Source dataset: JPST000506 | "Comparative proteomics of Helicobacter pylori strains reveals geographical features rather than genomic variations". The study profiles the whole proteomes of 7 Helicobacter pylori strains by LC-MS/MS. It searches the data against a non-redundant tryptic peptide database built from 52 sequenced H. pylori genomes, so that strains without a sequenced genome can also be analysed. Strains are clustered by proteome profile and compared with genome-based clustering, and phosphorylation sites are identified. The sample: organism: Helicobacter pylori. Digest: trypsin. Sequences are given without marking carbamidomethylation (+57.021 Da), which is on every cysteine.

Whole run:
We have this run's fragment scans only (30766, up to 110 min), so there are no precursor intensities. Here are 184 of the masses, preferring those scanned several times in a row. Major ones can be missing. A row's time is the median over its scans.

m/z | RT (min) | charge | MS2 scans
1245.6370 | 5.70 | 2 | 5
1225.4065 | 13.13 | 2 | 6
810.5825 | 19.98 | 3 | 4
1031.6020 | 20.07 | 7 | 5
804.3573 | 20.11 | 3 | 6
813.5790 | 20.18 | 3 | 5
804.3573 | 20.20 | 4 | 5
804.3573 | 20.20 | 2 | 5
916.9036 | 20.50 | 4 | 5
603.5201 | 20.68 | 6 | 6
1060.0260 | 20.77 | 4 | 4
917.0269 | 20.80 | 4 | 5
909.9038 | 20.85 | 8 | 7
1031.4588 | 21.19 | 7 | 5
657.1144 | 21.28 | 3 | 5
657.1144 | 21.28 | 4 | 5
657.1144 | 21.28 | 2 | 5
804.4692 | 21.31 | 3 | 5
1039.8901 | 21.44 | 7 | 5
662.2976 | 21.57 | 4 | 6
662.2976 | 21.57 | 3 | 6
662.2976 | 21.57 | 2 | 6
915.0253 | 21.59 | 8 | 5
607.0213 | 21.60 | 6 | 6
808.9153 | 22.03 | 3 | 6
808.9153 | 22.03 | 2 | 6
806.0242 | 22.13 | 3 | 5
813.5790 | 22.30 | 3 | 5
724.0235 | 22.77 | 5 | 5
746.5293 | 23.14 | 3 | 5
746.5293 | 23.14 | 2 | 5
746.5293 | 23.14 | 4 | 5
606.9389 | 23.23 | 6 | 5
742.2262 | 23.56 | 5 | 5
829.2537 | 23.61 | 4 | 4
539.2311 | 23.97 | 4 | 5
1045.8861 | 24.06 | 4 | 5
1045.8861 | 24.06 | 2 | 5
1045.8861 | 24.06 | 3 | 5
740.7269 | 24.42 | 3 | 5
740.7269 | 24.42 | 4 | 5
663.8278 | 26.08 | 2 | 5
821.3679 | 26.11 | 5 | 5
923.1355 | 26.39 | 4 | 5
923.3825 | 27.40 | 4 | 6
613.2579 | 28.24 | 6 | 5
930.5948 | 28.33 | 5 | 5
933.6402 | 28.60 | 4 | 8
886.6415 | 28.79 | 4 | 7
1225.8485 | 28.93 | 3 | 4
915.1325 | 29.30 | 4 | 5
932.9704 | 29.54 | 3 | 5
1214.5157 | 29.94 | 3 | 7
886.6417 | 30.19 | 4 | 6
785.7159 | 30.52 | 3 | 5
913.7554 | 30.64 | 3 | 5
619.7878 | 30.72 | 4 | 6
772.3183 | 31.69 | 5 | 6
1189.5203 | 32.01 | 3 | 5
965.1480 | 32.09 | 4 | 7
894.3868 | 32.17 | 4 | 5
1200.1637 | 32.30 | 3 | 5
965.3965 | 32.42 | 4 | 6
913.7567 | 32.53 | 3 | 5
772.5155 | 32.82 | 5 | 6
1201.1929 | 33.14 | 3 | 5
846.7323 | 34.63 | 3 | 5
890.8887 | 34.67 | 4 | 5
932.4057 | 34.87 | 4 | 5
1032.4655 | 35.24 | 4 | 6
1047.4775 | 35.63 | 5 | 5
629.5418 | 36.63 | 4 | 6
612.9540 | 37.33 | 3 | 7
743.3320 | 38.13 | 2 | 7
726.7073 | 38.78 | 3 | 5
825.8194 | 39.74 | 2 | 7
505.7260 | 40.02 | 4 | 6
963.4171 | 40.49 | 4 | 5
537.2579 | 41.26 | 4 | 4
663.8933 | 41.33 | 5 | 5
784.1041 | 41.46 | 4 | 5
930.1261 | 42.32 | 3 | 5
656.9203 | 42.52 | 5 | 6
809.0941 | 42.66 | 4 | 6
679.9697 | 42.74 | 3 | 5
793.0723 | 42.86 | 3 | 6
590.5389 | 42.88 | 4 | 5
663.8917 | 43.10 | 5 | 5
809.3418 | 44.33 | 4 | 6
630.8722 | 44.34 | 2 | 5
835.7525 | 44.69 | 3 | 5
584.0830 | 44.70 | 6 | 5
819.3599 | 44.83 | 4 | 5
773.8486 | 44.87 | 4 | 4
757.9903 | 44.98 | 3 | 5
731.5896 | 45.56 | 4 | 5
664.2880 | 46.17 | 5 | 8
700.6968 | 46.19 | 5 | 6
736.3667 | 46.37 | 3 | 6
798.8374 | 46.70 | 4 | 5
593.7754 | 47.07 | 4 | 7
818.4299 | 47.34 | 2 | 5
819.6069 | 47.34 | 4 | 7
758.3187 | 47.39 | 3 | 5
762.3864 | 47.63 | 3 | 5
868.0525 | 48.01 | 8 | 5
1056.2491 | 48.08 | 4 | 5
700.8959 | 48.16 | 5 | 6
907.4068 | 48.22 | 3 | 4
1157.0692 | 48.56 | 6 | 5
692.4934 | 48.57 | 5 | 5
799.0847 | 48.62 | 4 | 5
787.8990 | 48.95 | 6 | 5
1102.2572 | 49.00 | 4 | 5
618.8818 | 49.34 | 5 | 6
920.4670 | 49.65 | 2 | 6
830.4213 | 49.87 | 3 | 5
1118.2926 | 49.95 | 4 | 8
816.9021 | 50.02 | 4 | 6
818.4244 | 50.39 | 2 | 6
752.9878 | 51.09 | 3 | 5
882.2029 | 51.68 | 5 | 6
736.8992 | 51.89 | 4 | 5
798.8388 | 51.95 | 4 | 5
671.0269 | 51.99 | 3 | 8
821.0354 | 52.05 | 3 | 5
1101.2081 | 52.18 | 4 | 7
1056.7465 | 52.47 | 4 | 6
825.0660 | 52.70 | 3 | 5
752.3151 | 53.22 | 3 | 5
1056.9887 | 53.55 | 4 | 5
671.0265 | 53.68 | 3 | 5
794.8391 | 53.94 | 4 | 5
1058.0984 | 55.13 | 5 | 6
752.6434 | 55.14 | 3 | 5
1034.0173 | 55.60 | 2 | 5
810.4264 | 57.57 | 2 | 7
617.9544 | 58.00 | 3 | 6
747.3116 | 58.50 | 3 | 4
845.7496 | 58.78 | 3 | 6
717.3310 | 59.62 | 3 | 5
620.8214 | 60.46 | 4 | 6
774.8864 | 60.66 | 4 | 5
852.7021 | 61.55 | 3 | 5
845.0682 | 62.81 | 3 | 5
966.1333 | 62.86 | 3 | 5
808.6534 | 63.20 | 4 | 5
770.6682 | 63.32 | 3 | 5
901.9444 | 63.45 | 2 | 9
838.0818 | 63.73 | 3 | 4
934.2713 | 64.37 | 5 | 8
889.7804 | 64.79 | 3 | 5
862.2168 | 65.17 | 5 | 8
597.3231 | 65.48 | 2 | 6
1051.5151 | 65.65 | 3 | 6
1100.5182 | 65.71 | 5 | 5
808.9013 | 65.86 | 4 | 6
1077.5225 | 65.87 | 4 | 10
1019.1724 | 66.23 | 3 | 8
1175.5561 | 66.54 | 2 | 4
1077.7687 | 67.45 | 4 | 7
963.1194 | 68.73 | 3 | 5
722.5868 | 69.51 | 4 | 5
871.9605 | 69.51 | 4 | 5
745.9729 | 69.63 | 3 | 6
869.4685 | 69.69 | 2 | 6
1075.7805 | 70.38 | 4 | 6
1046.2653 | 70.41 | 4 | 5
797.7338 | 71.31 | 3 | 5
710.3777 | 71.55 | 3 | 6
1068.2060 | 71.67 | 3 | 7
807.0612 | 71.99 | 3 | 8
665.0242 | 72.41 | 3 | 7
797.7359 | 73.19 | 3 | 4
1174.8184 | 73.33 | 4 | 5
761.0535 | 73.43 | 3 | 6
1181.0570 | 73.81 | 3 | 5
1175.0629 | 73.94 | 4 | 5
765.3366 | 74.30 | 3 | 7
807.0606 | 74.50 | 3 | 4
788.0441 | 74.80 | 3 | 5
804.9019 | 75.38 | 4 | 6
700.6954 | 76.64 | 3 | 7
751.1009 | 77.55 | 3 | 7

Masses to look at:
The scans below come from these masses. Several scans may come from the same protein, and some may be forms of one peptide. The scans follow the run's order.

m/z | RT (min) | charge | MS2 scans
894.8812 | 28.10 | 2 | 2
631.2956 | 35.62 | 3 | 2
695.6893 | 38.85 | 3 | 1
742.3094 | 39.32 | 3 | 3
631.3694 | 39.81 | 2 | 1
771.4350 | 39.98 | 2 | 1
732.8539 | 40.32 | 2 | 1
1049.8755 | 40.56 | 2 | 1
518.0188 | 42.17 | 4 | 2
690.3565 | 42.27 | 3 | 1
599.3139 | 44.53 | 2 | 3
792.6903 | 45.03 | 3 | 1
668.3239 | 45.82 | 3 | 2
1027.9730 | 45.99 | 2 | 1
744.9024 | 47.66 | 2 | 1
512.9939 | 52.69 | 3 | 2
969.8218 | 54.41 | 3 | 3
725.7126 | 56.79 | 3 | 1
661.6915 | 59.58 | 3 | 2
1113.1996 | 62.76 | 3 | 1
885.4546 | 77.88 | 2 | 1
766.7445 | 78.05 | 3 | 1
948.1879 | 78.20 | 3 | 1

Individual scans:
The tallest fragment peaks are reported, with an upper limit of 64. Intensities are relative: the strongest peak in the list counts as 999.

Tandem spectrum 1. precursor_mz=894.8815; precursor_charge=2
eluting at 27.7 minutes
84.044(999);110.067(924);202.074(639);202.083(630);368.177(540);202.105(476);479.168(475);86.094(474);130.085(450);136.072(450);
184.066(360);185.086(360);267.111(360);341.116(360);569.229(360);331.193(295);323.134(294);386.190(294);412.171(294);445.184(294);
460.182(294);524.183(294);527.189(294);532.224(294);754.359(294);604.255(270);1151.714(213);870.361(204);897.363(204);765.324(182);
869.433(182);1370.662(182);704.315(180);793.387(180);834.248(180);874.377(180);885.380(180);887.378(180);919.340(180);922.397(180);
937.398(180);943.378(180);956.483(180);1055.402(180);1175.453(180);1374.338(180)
Peak labels: no ion series assigned
Likeliest peptide: not identified

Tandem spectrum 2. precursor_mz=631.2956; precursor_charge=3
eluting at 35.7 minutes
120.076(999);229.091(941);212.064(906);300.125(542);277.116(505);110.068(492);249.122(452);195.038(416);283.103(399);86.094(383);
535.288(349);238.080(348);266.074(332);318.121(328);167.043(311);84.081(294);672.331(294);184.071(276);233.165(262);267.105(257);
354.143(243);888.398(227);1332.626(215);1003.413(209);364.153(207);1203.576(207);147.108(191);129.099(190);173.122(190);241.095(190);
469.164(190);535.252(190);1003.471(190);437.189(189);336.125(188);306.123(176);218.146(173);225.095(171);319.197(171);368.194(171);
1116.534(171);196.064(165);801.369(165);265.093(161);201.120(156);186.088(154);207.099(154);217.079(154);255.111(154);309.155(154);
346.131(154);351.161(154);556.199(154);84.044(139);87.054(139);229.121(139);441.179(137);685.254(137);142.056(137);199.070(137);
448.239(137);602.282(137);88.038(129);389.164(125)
Peak labels: 218.146: y2; 319.197: y3; 448.239: y4; 672.331: y6; 801.369: y7; 888.398: y8; 1003.413: y9; 1116.534: y10; 602.282: y11^2; 229.091: b2; 300.125: b3; 201.120: y2-NH3; 212.064: b2-NH3; 283.103: b3-NH3; 87.054: a1; 389.164: SETA internal; 469.164: DSEH internal; 84.044: immonium E-H2O; 84.081: immonium K-NH3; 86.094: immonium L/I; 88.038: immonium D; 110.068: immonium H
Likeliest peptide: NNALFESLDSEHSETAK
ID confidence: 0.99

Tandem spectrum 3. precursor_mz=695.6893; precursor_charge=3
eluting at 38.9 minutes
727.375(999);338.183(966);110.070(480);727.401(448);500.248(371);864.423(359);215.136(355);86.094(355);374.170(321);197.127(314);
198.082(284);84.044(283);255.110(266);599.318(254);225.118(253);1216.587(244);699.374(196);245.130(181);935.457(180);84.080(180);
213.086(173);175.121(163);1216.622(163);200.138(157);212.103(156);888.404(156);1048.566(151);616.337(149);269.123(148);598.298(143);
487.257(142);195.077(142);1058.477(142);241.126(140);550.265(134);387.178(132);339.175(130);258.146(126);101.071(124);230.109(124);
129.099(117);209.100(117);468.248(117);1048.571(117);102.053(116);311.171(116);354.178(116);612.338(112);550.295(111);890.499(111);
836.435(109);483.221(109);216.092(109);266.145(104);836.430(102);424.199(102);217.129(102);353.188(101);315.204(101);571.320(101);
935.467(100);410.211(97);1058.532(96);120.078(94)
Peak labels: 500.248: b4; 599.318: b5; 727.375: b6; 864.423: b7; 935.467: b8; 1048.566: b9; 598.298: b10^2; 258.146: y2-H2O; 255.110: b2-NH3; 353.188: b3-H2O; 354.178: b3-NH3; 483.221: b4-NH3; 424.199: b7-NH3^2; 571.320: a5; 836.435: a7; 374.170: PFE internal; 487.257: PFEL internal; 84.044: immonium E-H2O; 84.080: immonium K-NH3; 86.094: immonium L/I; 101.071: immonium Q; 110.070: immonium H; 120.078: immonium F
Likeliest peptide: DRVEVQHALM(ox)PFELQEK
ID confidence: 0.90

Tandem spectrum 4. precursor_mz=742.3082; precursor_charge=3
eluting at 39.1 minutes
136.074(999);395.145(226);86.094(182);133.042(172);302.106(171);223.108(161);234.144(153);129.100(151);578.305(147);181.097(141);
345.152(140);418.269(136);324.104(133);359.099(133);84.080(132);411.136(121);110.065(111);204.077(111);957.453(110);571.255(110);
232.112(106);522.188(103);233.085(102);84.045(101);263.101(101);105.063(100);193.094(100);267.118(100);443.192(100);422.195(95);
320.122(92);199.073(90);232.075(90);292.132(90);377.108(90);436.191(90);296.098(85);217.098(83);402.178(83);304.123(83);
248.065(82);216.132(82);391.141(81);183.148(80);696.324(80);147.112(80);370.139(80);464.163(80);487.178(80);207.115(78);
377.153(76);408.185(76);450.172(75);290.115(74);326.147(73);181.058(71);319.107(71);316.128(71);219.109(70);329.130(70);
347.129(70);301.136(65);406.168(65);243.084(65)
Peak labels: 147.112: y1; 234.144: y2; 418.269: y4; 578.305: y5; 957.453: y8; 292.132: b3; 436.191: b5; 216.132: y2-H2O; 395.145: YCA internal; 411.136: SYC internal; 84.045: immonium E-H2O; 84.080: immonium K-NH3; 86.094: immonium L/I; 136.074: immonium Y
Likeliest peptide: GAYSGYYCVSCESYCAISK
ID confidence: 0.90

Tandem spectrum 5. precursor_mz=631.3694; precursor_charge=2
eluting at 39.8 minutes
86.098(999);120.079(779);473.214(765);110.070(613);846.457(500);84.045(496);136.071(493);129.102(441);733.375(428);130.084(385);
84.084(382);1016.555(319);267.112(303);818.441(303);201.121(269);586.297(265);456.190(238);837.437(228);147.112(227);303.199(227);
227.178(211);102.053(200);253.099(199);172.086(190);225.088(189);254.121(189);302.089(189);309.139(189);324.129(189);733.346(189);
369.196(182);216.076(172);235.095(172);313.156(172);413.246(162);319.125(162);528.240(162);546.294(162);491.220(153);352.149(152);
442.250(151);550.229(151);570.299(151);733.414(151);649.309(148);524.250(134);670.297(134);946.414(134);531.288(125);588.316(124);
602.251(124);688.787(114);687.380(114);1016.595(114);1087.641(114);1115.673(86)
Peak labels: 147.112: y1; 303.199: y3; 473.214: b4; 586.297: b5; 733.375: b6; 846.457: b7; 1016.555: b9; 129.102: y1-H2O; 130.084: y1-NH3; 254.121: b2-NH3; 456.190: b4-NH3; 86.098: immonium L/I; 120.079: immonium F
Likeliest peptide: NRSDLFLIGVK
ID confidence: 0.99

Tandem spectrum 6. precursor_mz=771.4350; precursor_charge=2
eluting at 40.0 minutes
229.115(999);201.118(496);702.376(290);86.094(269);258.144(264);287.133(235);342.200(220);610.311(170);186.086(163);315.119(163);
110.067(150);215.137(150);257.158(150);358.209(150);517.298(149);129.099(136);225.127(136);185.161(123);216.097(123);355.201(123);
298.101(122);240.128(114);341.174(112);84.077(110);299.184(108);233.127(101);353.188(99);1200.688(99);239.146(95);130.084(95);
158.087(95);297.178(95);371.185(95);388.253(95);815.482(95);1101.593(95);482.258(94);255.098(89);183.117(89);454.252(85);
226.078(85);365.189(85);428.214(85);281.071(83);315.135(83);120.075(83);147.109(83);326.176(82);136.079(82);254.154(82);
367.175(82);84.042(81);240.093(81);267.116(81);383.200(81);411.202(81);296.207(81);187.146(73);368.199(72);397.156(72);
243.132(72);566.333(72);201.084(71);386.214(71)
Peak labels: 388.253: y3; 517.298: y4; 702.376: y6; 1101.593: y10; 229.115: b2; 342.200: b3; 257.158: y2-H2O; 258.144: y2-NH3; 287.133: TNA internal; 428.214: LGQE internal; 86.094: immonium L/I
Likeliest peptide: VELVTNALGQEIQK
ID confidence: 0.90

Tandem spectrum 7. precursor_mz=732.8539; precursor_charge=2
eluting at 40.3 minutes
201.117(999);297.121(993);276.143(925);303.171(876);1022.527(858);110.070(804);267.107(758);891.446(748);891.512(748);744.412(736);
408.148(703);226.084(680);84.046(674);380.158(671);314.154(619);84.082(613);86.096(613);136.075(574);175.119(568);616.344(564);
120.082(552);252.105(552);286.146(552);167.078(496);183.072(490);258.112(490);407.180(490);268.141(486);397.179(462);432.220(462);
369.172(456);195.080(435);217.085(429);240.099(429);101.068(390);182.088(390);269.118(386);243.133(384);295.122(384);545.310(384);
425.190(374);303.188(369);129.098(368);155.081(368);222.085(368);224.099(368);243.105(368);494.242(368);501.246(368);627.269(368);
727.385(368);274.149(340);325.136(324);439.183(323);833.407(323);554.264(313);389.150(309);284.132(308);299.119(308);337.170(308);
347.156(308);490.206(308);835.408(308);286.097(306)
Peak labels: 175.119: y1; 432.220: y3; 545.310: y4; 616.344: y5; 744.412: y6; 1022.527: y8; 286.146: y2-NH3; 727.385: y6-NH3; 297.121: b3-H2O; 407.180: QMF internal; 84.046: immonium E-H2O; 86.096: immonium L/I; 120.082: immonium F
Likeliest peptide: EANQMFQALEQR
ID confidence: 0.99

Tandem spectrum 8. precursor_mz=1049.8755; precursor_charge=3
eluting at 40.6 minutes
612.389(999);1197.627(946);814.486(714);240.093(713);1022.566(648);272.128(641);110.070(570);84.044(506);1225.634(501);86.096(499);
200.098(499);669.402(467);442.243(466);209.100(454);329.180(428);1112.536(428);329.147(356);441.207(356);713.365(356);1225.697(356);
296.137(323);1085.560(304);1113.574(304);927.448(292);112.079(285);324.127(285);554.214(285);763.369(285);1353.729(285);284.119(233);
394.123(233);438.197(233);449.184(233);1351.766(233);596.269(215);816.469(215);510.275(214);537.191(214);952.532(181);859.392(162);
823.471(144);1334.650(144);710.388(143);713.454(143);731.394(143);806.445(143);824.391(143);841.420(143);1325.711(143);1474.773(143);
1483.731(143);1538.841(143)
Peak labels: 612.389: y5; 814.486: y7; 1351.766: y12; 1474.773: y26^2; 329.147: b3; 1353.729: b12; 84.044: immonium E-H2O; 86.096: immonium L/I; 110.070: immonium H
Likeliest peptide: AQEVAREEKAIQQEN(deam)ATIDAHTTPLINR
ID confidence: 0.55
Alternative assignments: AQEVAREEKAIQQ(deam)ENATIDAHTTPLINR (confidence 0.15); AQEVAREEKAIQQENATIDAHTTPLINR with an M+1 precursor (confidence 0.10)
Deamidation and a 13C precursor both add about 1 Da.

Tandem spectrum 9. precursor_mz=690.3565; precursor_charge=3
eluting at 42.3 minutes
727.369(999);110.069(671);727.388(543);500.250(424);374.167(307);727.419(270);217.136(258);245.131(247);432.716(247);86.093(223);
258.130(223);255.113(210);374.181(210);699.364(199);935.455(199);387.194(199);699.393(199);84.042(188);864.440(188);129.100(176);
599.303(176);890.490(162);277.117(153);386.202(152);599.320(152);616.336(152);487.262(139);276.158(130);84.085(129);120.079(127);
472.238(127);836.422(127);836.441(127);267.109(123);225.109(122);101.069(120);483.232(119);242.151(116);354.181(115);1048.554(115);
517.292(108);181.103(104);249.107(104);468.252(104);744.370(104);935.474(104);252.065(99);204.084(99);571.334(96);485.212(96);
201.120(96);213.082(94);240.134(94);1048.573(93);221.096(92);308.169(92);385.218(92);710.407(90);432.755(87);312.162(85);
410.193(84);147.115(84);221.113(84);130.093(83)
Compared with scan 3, the neutral mass is about 16.00 Da lighter. Shared peaks include scan 3's b4, b5, b6, b7, b8 and b9.
Peak labels: 147.115: y1; 276.158: y2; 517.292: y4; 500.250: b4; 599.320: b5; 727.369: b6; 864.440: b7; 432.716: b7^2; 935.474: b8; 1048.554: b9; 386.202: y3-H2O; 387.194: y3-NH3; 255.113: b2-NH3; 354.181: b3-NH3; 483.232: b4-NH3; 836.441: a7; 110.069: immonium H; 120.079: immonium F
Likeliest peptide: DRVEVQHALMPFELQEK
ID confidence: 0.99

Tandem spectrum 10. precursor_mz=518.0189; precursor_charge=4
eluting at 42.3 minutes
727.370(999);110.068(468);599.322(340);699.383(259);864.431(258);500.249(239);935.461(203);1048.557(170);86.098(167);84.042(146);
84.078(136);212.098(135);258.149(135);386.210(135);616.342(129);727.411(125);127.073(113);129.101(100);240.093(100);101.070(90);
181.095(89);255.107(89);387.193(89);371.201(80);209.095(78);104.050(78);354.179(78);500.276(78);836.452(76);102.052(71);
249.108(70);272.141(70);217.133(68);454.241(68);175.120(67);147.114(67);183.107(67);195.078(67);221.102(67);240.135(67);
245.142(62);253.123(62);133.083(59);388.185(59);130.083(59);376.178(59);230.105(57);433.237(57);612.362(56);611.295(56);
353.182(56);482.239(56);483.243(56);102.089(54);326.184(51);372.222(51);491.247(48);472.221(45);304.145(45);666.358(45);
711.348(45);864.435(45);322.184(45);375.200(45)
Same neutral mass as scan 9, at another charge and at about the same time. Shared peaks include that scan's b4, b5, b6, b7, b8, b9 and y1.
Peak labels: 147.114: y1; 371.201: b3; 500.249: b4; 599.322: b5; 727.370: b6; 864.431: b7; 935.461: b8; 1048.557: b9; 129.101: y1-H2O; 258.149: y2-H2O; 386.210: y3-H2O; 387.193: y3-NH3; 500.276: y4-NH3; 255.107: b2-NH3; 354.179: b3-NH3; 482.239: b4-H2O; 699.383: a6; 86.098: immonium L/I; 101.070: immonium Q; 110.068: immonium H
Likeliest peptide: DRVEVQHALMPFELQEK
ID confidence: 0.99

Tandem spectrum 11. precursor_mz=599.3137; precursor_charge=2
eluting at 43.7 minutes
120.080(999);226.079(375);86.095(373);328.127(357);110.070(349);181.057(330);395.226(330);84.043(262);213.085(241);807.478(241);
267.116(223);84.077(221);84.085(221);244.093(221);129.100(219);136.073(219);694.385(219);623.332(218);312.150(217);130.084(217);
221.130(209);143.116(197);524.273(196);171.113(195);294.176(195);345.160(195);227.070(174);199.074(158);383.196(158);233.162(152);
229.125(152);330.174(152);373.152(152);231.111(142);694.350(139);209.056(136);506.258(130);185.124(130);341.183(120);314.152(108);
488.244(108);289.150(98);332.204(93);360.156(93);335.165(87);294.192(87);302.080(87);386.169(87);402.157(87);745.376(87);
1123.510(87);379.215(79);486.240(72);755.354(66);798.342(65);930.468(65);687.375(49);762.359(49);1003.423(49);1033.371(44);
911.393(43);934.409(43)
Peak labels: 294.176: y2; 395.226: y3; 524.273: y4; 623.332: y5; 694.385: y6; 244.093: b2; 129.100: y1-H2O; 130.084: y1-NH3; 506.258: y4-H2O; 226.079: b2-H2O; 227.070: b2-NH3; 373.152: b3-H2O; 486.240: b4-H2O; 84.043: immonium E-H2O; 86.095: immonium L/I; 120.080: immonium F
Likeliest peptide: ENFLAVETFK
ID confidence: 0.99

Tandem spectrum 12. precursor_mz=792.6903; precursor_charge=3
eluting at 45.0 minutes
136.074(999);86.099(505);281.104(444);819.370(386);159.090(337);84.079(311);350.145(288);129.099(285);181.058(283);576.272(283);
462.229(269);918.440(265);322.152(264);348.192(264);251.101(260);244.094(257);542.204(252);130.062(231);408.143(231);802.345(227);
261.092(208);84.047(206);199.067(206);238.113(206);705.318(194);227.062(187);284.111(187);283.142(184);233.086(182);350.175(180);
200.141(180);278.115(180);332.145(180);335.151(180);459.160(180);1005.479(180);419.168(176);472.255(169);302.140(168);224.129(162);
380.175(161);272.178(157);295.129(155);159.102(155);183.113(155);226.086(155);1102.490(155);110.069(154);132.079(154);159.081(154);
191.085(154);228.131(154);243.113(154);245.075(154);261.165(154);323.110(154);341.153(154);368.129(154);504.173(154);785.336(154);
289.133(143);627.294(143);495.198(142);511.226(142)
Peak labels: 348.192: y3; 462.229: y4; 576.272: y5; 705.318: y6; 819.370: y7; 918.440: y8; 1005.479: y9; 245.075: b2; 408.143: b3; 802.345: y7-NH3; 1102.490: y10-NH3; 227.062: b2-H2O; 504.173: b4-H2O; 350.175: SVY internal; 86.099: immonium L/I; 136.074: immonium Y; 159.090: immonium W
Likeliest peptide: EDYNSSVYWLNSVNENNSNK
ID confidence: 0.90

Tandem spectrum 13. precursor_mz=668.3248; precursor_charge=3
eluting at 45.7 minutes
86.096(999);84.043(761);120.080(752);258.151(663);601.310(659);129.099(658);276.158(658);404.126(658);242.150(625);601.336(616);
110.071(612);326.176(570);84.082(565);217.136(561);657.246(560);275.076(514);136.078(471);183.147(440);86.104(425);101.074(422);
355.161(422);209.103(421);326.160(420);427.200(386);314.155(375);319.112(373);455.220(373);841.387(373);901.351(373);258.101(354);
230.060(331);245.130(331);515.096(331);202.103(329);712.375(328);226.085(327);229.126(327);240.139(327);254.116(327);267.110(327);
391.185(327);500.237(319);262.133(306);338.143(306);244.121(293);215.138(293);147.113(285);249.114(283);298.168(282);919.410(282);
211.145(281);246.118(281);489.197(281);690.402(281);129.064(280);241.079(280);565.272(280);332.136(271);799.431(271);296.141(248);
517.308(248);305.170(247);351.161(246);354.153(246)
Peak labels: 147.113: y1; 276.158: y2; 391.185: y3; 601.310: y5; 275.076: b2; 404.126: b3; 244.121: y4-NH3^2; 841.387: y7-NH3; 901.351: b8-H2O; 355.161: QEP internal; 84.082: immonium K-NH3; 86.096: immonium L/I; 120.080: immonium F
Likeliest peptide: CNEPSSPFLIQEPLDEK
ID confidence: 0.90

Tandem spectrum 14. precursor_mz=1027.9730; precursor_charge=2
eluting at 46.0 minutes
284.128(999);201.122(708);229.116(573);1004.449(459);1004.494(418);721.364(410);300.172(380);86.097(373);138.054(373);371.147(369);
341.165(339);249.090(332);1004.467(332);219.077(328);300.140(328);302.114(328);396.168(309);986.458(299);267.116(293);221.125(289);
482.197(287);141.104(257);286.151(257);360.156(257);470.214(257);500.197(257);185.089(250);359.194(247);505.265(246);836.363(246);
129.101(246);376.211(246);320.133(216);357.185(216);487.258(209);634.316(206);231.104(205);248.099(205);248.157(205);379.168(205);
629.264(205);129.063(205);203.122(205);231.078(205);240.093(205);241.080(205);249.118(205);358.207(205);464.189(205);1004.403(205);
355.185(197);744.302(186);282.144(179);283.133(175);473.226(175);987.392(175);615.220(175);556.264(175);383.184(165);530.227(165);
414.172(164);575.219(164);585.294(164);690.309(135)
Peak labels: 248.157: y2; 505.265: y4; 634.316: y5; 836.363: y7; 1004.449: y9; 229.116: b2; 129.101: y1-H2O; 358.207: y3-H2O; 359.194: y3-NH3; 487.258: y4-H2O; 986.458: y9-H2O; 282.144: b3-H2O; 530.227: b5-H2O; 201.122: a2; 500.197: PADSE internal; 86.097: immonium L/I
Likeliest peptide: DIAM(ox)TFAGIDPADSEEQTK
ID confidence: 0.90

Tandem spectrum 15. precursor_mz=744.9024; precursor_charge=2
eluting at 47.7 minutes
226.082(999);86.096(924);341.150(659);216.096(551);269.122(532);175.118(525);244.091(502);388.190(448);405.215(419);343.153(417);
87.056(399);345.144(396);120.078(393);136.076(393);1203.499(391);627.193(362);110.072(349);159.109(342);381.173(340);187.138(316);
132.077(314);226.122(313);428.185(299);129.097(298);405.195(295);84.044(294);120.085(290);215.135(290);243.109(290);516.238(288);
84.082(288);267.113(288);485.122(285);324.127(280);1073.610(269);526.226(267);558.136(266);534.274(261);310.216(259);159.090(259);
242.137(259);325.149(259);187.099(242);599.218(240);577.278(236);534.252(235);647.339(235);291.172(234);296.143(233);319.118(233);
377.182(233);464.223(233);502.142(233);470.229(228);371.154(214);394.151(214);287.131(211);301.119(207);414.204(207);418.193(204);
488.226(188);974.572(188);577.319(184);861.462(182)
Peak labels: 291.172: y3; 405.215: y4; 534.252: y5; 647.339: y6; 861.462: y8; 1073.610: y10; 287.131: b3; 388.190: y4-NH3; 516.238: y5-H2O; 269.122: b3-H2O; 84.044: immonium E-H2O; 86.096: immonium L/I; 87.056: immonium N
Likeliest peptide: ATNEVLTILENGSK
ID confidence: 0.99

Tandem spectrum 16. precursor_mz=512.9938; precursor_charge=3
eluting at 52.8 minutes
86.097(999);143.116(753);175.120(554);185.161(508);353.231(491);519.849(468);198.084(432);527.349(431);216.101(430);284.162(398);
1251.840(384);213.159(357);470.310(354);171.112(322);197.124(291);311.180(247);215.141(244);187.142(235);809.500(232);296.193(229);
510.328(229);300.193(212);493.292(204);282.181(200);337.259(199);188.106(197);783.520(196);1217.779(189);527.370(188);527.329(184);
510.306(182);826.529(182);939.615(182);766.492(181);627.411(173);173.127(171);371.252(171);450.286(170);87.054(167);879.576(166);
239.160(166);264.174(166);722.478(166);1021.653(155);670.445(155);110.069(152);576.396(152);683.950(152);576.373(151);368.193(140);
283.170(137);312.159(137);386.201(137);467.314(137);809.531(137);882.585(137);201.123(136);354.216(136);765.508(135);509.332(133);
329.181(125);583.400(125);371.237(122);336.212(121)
Peak labels: 175.120: y1; 527.349: y4; 264.174: y4^2; 826.529: y7; 939.615: y8; 470.310: y8^2; 519.849: y9^2; 576.396: y10^2; 171.112: b2; 386.201: b4; 509.332: y4-H2O; 510.306: y4-NH3; 722.478: y6-NH3; 809.500: y7-NH3; 1021.653: y9-NH3; 368.193: b4-H2O; 143.116: a2; 282.181: VLS-H2O internal; 300.193: VLS internal; 329.181: LNT internal; 353.231: PVR internal; 86.097: immonium L/I
Likeliest peptide: GLNTIVLSLVPVRR
ID confidence: 0.99

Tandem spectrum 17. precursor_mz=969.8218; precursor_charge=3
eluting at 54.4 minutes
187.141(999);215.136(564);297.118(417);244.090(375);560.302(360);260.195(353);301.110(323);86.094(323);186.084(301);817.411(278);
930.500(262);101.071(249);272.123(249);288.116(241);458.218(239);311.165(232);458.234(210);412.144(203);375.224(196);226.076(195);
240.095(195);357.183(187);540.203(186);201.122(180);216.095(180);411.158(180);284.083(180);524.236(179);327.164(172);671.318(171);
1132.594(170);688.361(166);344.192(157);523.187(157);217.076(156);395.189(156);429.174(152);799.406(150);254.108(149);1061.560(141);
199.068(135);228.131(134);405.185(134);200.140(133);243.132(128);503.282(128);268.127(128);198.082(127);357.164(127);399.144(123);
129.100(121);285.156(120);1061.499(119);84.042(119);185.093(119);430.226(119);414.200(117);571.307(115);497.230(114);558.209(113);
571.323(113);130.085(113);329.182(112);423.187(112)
Peak labels: 260.195: y2; 375.224: y3; 503.282: y4; 560.302: y5; 688.361: y6; 817.411: y7; 930.500: y8; 215.136: b2; 458.218: b4; 571.307: b5; 130.085: y1-NH3; 799.406: y7-H2O; 187.141: a2; 430.226: a4; 285.156: QGV internal; 288.116: SEA internal; 329.182: NIT internal; 414.200: GQDI internal; 429.174: QGQD internal; 86.094: immonium L/I; 101.071: immonium Q
Likeliest peptide: TIENITTSIQGVSSQSEAMIEQGQDIK
ID confidence: 0.90

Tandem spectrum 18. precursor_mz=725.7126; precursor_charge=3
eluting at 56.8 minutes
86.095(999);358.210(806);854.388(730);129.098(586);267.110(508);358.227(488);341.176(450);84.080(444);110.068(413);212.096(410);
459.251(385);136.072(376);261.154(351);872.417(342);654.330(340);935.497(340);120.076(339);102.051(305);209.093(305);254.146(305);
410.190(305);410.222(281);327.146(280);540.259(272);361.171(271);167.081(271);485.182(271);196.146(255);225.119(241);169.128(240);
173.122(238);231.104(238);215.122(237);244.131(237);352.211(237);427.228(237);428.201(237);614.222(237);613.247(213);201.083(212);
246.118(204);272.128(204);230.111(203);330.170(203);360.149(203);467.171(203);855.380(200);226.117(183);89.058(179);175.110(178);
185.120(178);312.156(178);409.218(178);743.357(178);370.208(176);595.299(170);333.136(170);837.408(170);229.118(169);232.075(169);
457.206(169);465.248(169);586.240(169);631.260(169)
Peak labels: 261.154: y2; 358.210: y3; 459.251: y4; 935.497: y8; 370.208: b3; 427.228: b4; 743.357: b7; 244.131: y2-NH3; 341.176: y3-NH3; 409.218: b4-H2O; 540.259: b5-H2O; 854.388: b8-H2O; 855.380: b8-NH3; 84.080: immonium K-NH3; 86.095: immonium L/I
Likeliest peptide: QIQGMNAELAIASLEFTPNK
ID confidence: 0.90

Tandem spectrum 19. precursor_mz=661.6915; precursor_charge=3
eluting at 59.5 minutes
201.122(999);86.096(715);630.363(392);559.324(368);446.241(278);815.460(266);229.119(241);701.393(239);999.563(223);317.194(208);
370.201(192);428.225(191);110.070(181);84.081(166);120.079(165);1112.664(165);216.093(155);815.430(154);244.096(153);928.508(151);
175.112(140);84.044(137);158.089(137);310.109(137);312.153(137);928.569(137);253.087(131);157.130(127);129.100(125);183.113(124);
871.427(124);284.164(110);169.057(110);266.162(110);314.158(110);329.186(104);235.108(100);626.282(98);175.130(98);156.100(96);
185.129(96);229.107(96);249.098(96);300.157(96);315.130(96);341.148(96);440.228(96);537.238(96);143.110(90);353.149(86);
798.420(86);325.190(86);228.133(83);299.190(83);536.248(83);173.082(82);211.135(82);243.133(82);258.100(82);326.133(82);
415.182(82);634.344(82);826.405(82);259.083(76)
Peak labels: 317.194: y3; 446.241: y4; 559.324: y5; 630.363: y6; 701.393: y7; 815.430: y8; 928.508: y9; 999.563: y10; 1112.664: y11; 229.119: b2; 300.157: b3; 415.182: b4; 871.427: b8; 428.225: y4-H2O; 798.420: y8-NH3; 626.282: b6-H2O; 201.122: a2; 185.129: IA internal; 243.133: IE internal; 244.096: DQ internal; 315.130: ADQ internal; 329.186: TNL internal; 84.044: immonium E-H2O; 86.096: immonium L/I
Likeliest peptide: DIADQTNLLALNAAIEAAR
ID confidence: 0.99

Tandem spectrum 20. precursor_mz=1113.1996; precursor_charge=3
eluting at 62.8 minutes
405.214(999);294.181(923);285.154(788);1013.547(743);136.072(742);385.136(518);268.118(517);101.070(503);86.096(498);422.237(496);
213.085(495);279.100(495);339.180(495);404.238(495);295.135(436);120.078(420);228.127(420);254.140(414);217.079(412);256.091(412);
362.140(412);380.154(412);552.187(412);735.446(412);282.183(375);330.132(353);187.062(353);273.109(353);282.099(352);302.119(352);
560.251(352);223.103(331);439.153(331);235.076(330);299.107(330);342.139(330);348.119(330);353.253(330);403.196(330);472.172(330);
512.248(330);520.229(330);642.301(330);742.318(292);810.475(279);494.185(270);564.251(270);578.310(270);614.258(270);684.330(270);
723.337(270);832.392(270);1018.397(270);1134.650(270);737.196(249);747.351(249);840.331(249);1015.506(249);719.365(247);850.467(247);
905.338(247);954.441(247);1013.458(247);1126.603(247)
Peak labels: 294.181: y2; 422.237: y3; 735.446: y6; 850.467: y7; 1013.547: y8; 1126.603: y9; 905.338: b10; 1018.397: b11; 405.214: y3-NH3; 101.070: a2; 282.183: PAL internal; 285.154: GNI internal; 86.096: immonium L/I; 120.078: immonium F
Likeliest peptide: GADGSSM(ox)DPALVTDGESYVATGNIYDTLVQFK
ID confidence: 0.90

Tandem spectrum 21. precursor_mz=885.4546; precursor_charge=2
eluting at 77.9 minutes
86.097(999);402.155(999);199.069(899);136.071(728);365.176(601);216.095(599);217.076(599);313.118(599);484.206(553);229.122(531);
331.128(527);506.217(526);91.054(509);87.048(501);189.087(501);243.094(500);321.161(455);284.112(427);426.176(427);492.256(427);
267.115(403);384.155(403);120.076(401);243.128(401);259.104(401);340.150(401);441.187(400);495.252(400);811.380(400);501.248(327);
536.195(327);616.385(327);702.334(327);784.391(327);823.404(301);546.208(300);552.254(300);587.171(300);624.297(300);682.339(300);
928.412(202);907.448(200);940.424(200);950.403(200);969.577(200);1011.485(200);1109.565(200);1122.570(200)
Peak labels: 495.252: y4; 624.297: y5; 331.128: b3; 402.155: b4; 199.069: b2-H2O; 313.118: b3-H2O; 384.155: b4-H2O; 189.087: a2; 86.097: immonium L/I
Likeliest peptide: DTNAIIEYILENFSK
ID confidence: 0.90

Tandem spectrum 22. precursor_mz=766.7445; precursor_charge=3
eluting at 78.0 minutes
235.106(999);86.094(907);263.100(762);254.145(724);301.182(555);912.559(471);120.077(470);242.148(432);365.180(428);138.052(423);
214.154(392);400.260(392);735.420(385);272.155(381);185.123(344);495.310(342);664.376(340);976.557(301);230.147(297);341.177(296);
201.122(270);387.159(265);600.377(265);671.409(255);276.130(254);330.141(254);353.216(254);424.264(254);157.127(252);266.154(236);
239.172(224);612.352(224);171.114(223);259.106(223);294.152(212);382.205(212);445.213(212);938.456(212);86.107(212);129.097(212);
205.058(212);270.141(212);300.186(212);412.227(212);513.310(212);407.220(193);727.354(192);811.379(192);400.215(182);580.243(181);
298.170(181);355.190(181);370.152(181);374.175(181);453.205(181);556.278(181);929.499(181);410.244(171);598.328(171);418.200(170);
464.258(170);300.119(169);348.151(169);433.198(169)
Peak labels: 294.152: y2; 365.180: y3; 464.258: y4; 664.376: y6; 735.420: y7; 976.557: y10; 263.100: b2; 580.243: b5; 400.260: y4-CH4SO; 600.377: y6-CH4SO; 671.409: y7-CH4SO; 912.559: y10-CH4SO; 235.106: a2; 86.094: immonium L/I
Likeliest peptide: DFLGM(ox)SLASVTAIGAIASLVAM(ox)K
ID confidence: 0.90

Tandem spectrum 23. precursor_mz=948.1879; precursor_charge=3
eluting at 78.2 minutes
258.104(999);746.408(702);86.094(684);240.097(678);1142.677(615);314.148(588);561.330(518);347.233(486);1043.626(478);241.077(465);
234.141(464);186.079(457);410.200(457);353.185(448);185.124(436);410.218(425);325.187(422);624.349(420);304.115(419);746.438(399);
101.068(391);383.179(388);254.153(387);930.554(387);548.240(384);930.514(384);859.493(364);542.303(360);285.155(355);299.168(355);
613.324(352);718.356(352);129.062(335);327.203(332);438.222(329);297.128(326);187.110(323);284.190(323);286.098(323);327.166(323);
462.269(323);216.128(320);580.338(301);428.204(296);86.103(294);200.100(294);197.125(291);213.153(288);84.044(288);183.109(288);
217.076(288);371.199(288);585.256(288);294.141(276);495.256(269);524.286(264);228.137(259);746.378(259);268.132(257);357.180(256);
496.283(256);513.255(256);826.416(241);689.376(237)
Peak labels: 234.141: y2; 347.233: y3; 561.330: y5; 689.376: y6; 746.408: y7; 859.493: y8; 930.514: y9; 1043.626: y10; 1142.677: y11; 258.104: b2; 371.199: b3; 240.097: b2-H2O; 241.077: b2-NH3; 353.185: b3-H2O; 410.200: b4-H2O; 285.155: GQV internal; 304.115: TDS internal; 314.148: AQN internal; 327.203: NIV internal; 84.044: immonium E-H2O; 86.094: immonium L/I
Likeliest peptide: EQIGITDSMLSVAQNIVLALGQVDLSK
ID confidence: 0.90

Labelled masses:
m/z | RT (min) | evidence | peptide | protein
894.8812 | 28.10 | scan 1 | unknown | -
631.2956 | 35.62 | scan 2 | NNALFESLDSEHSETAK | dnaN
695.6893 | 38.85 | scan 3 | DRVEVQHALM(ox)PFELQEK | a variant or close relative of frdA
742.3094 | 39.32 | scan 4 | GAYSGYYCVSCESYCAISK | metG
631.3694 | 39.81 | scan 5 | NRSDLFLIGVK | Chemotaxis protein (A0A518YGP1)
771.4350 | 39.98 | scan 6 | VELVTNALGQEIQK | Chemotaxis protein (A0A518YGP1)
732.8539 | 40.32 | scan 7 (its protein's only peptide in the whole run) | EANQMFQALEQR | rplD (rests on one peptide)
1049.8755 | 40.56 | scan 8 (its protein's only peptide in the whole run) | AQEVAREEKAIQQEN(deam)ATIDAHTTPLINR (uncertain) | Lipoprotein (A0A1A9HAA2), if the peptide is right (rests on one peptide)
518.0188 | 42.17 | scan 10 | DRVEVQHALMPFELQEK | a variant or close relative of frdA
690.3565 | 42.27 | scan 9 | DRVEVQHALMPFELQEK | a variant or close relative of frdA
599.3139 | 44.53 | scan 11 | ENFLAVETFK | Chemotaxis protein (A0A518YGP1)
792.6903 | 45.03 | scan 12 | EDYNSSVYWLNSVNENNSNK | Toxin (A0A7K1P1H8)
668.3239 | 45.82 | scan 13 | CNEPSSPFLIQEPLDEK | dnaN
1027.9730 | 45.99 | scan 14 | DIAM(ox)TFAGIDPADSEEQTK | frdA
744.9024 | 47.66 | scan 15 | ATNEVLTILENGSK | a variant or close relative of Chemotaxis protein (A0A518YGP1)
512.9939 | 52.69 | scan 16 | GLNTIVLSLVPVRR | frdA
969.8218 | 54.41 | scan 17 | TIENITTSIQGVSSQSEAMIEQGQDIK | Chemotaxis protein (A0A518YGP1)
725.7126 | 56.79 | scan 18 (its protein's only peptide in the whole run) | QIQGMNAELAIASLEFTPNK | a variant or close relative of rplV (rests on one peptide)
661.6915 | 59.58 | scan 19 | DIADQTNLLALNAAIEAAR | Chemotaxis protein (A0A518YGP1)
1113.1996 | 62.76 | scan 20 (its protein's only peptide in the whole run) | GADGSSM(ox)DPALVTDGESYVATGNIYDTLVQFK | ABC transporter substrate-binding protein (A0A7K1NYG6) (rests on one peptide)
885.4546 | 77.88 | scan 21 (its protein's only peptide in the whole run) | DTNAIIEYILENFSK | Menaquinone biosynthesis decarboxylase (A0A7K1P194) (or a close relative) (rests on one peptide)
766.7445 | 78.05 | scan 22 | DFLGM(ox)SLASVTAIGAIASLVAM(ox)K | Ubiquinol-cytochrome c reductase iron-sulfur subunit (A0A0L0PLF0)
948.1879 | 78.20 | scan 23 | EQIGITDSMLSVAQNIVLALGQVDLSK | hopF

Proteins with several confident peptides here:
- Scans 2 and 13: 2 peptides of Beta sliding clamp (dnaN, A0A238GUR1). These scans cover residues 285-301 and 341-357 of its 374 residues.
- Scans 3, 9, 10, 14 and 16: 3 peptides of Fumarate reductase flavoprotein subunit (frdA, Q9ZMP0) or of its close relatives.
- Scans 5, 6, 11, 15, 17 and 19: 6 peptides of Chemotaxis protein (CV728_07105, A0A518YGP1) or of its close relatives.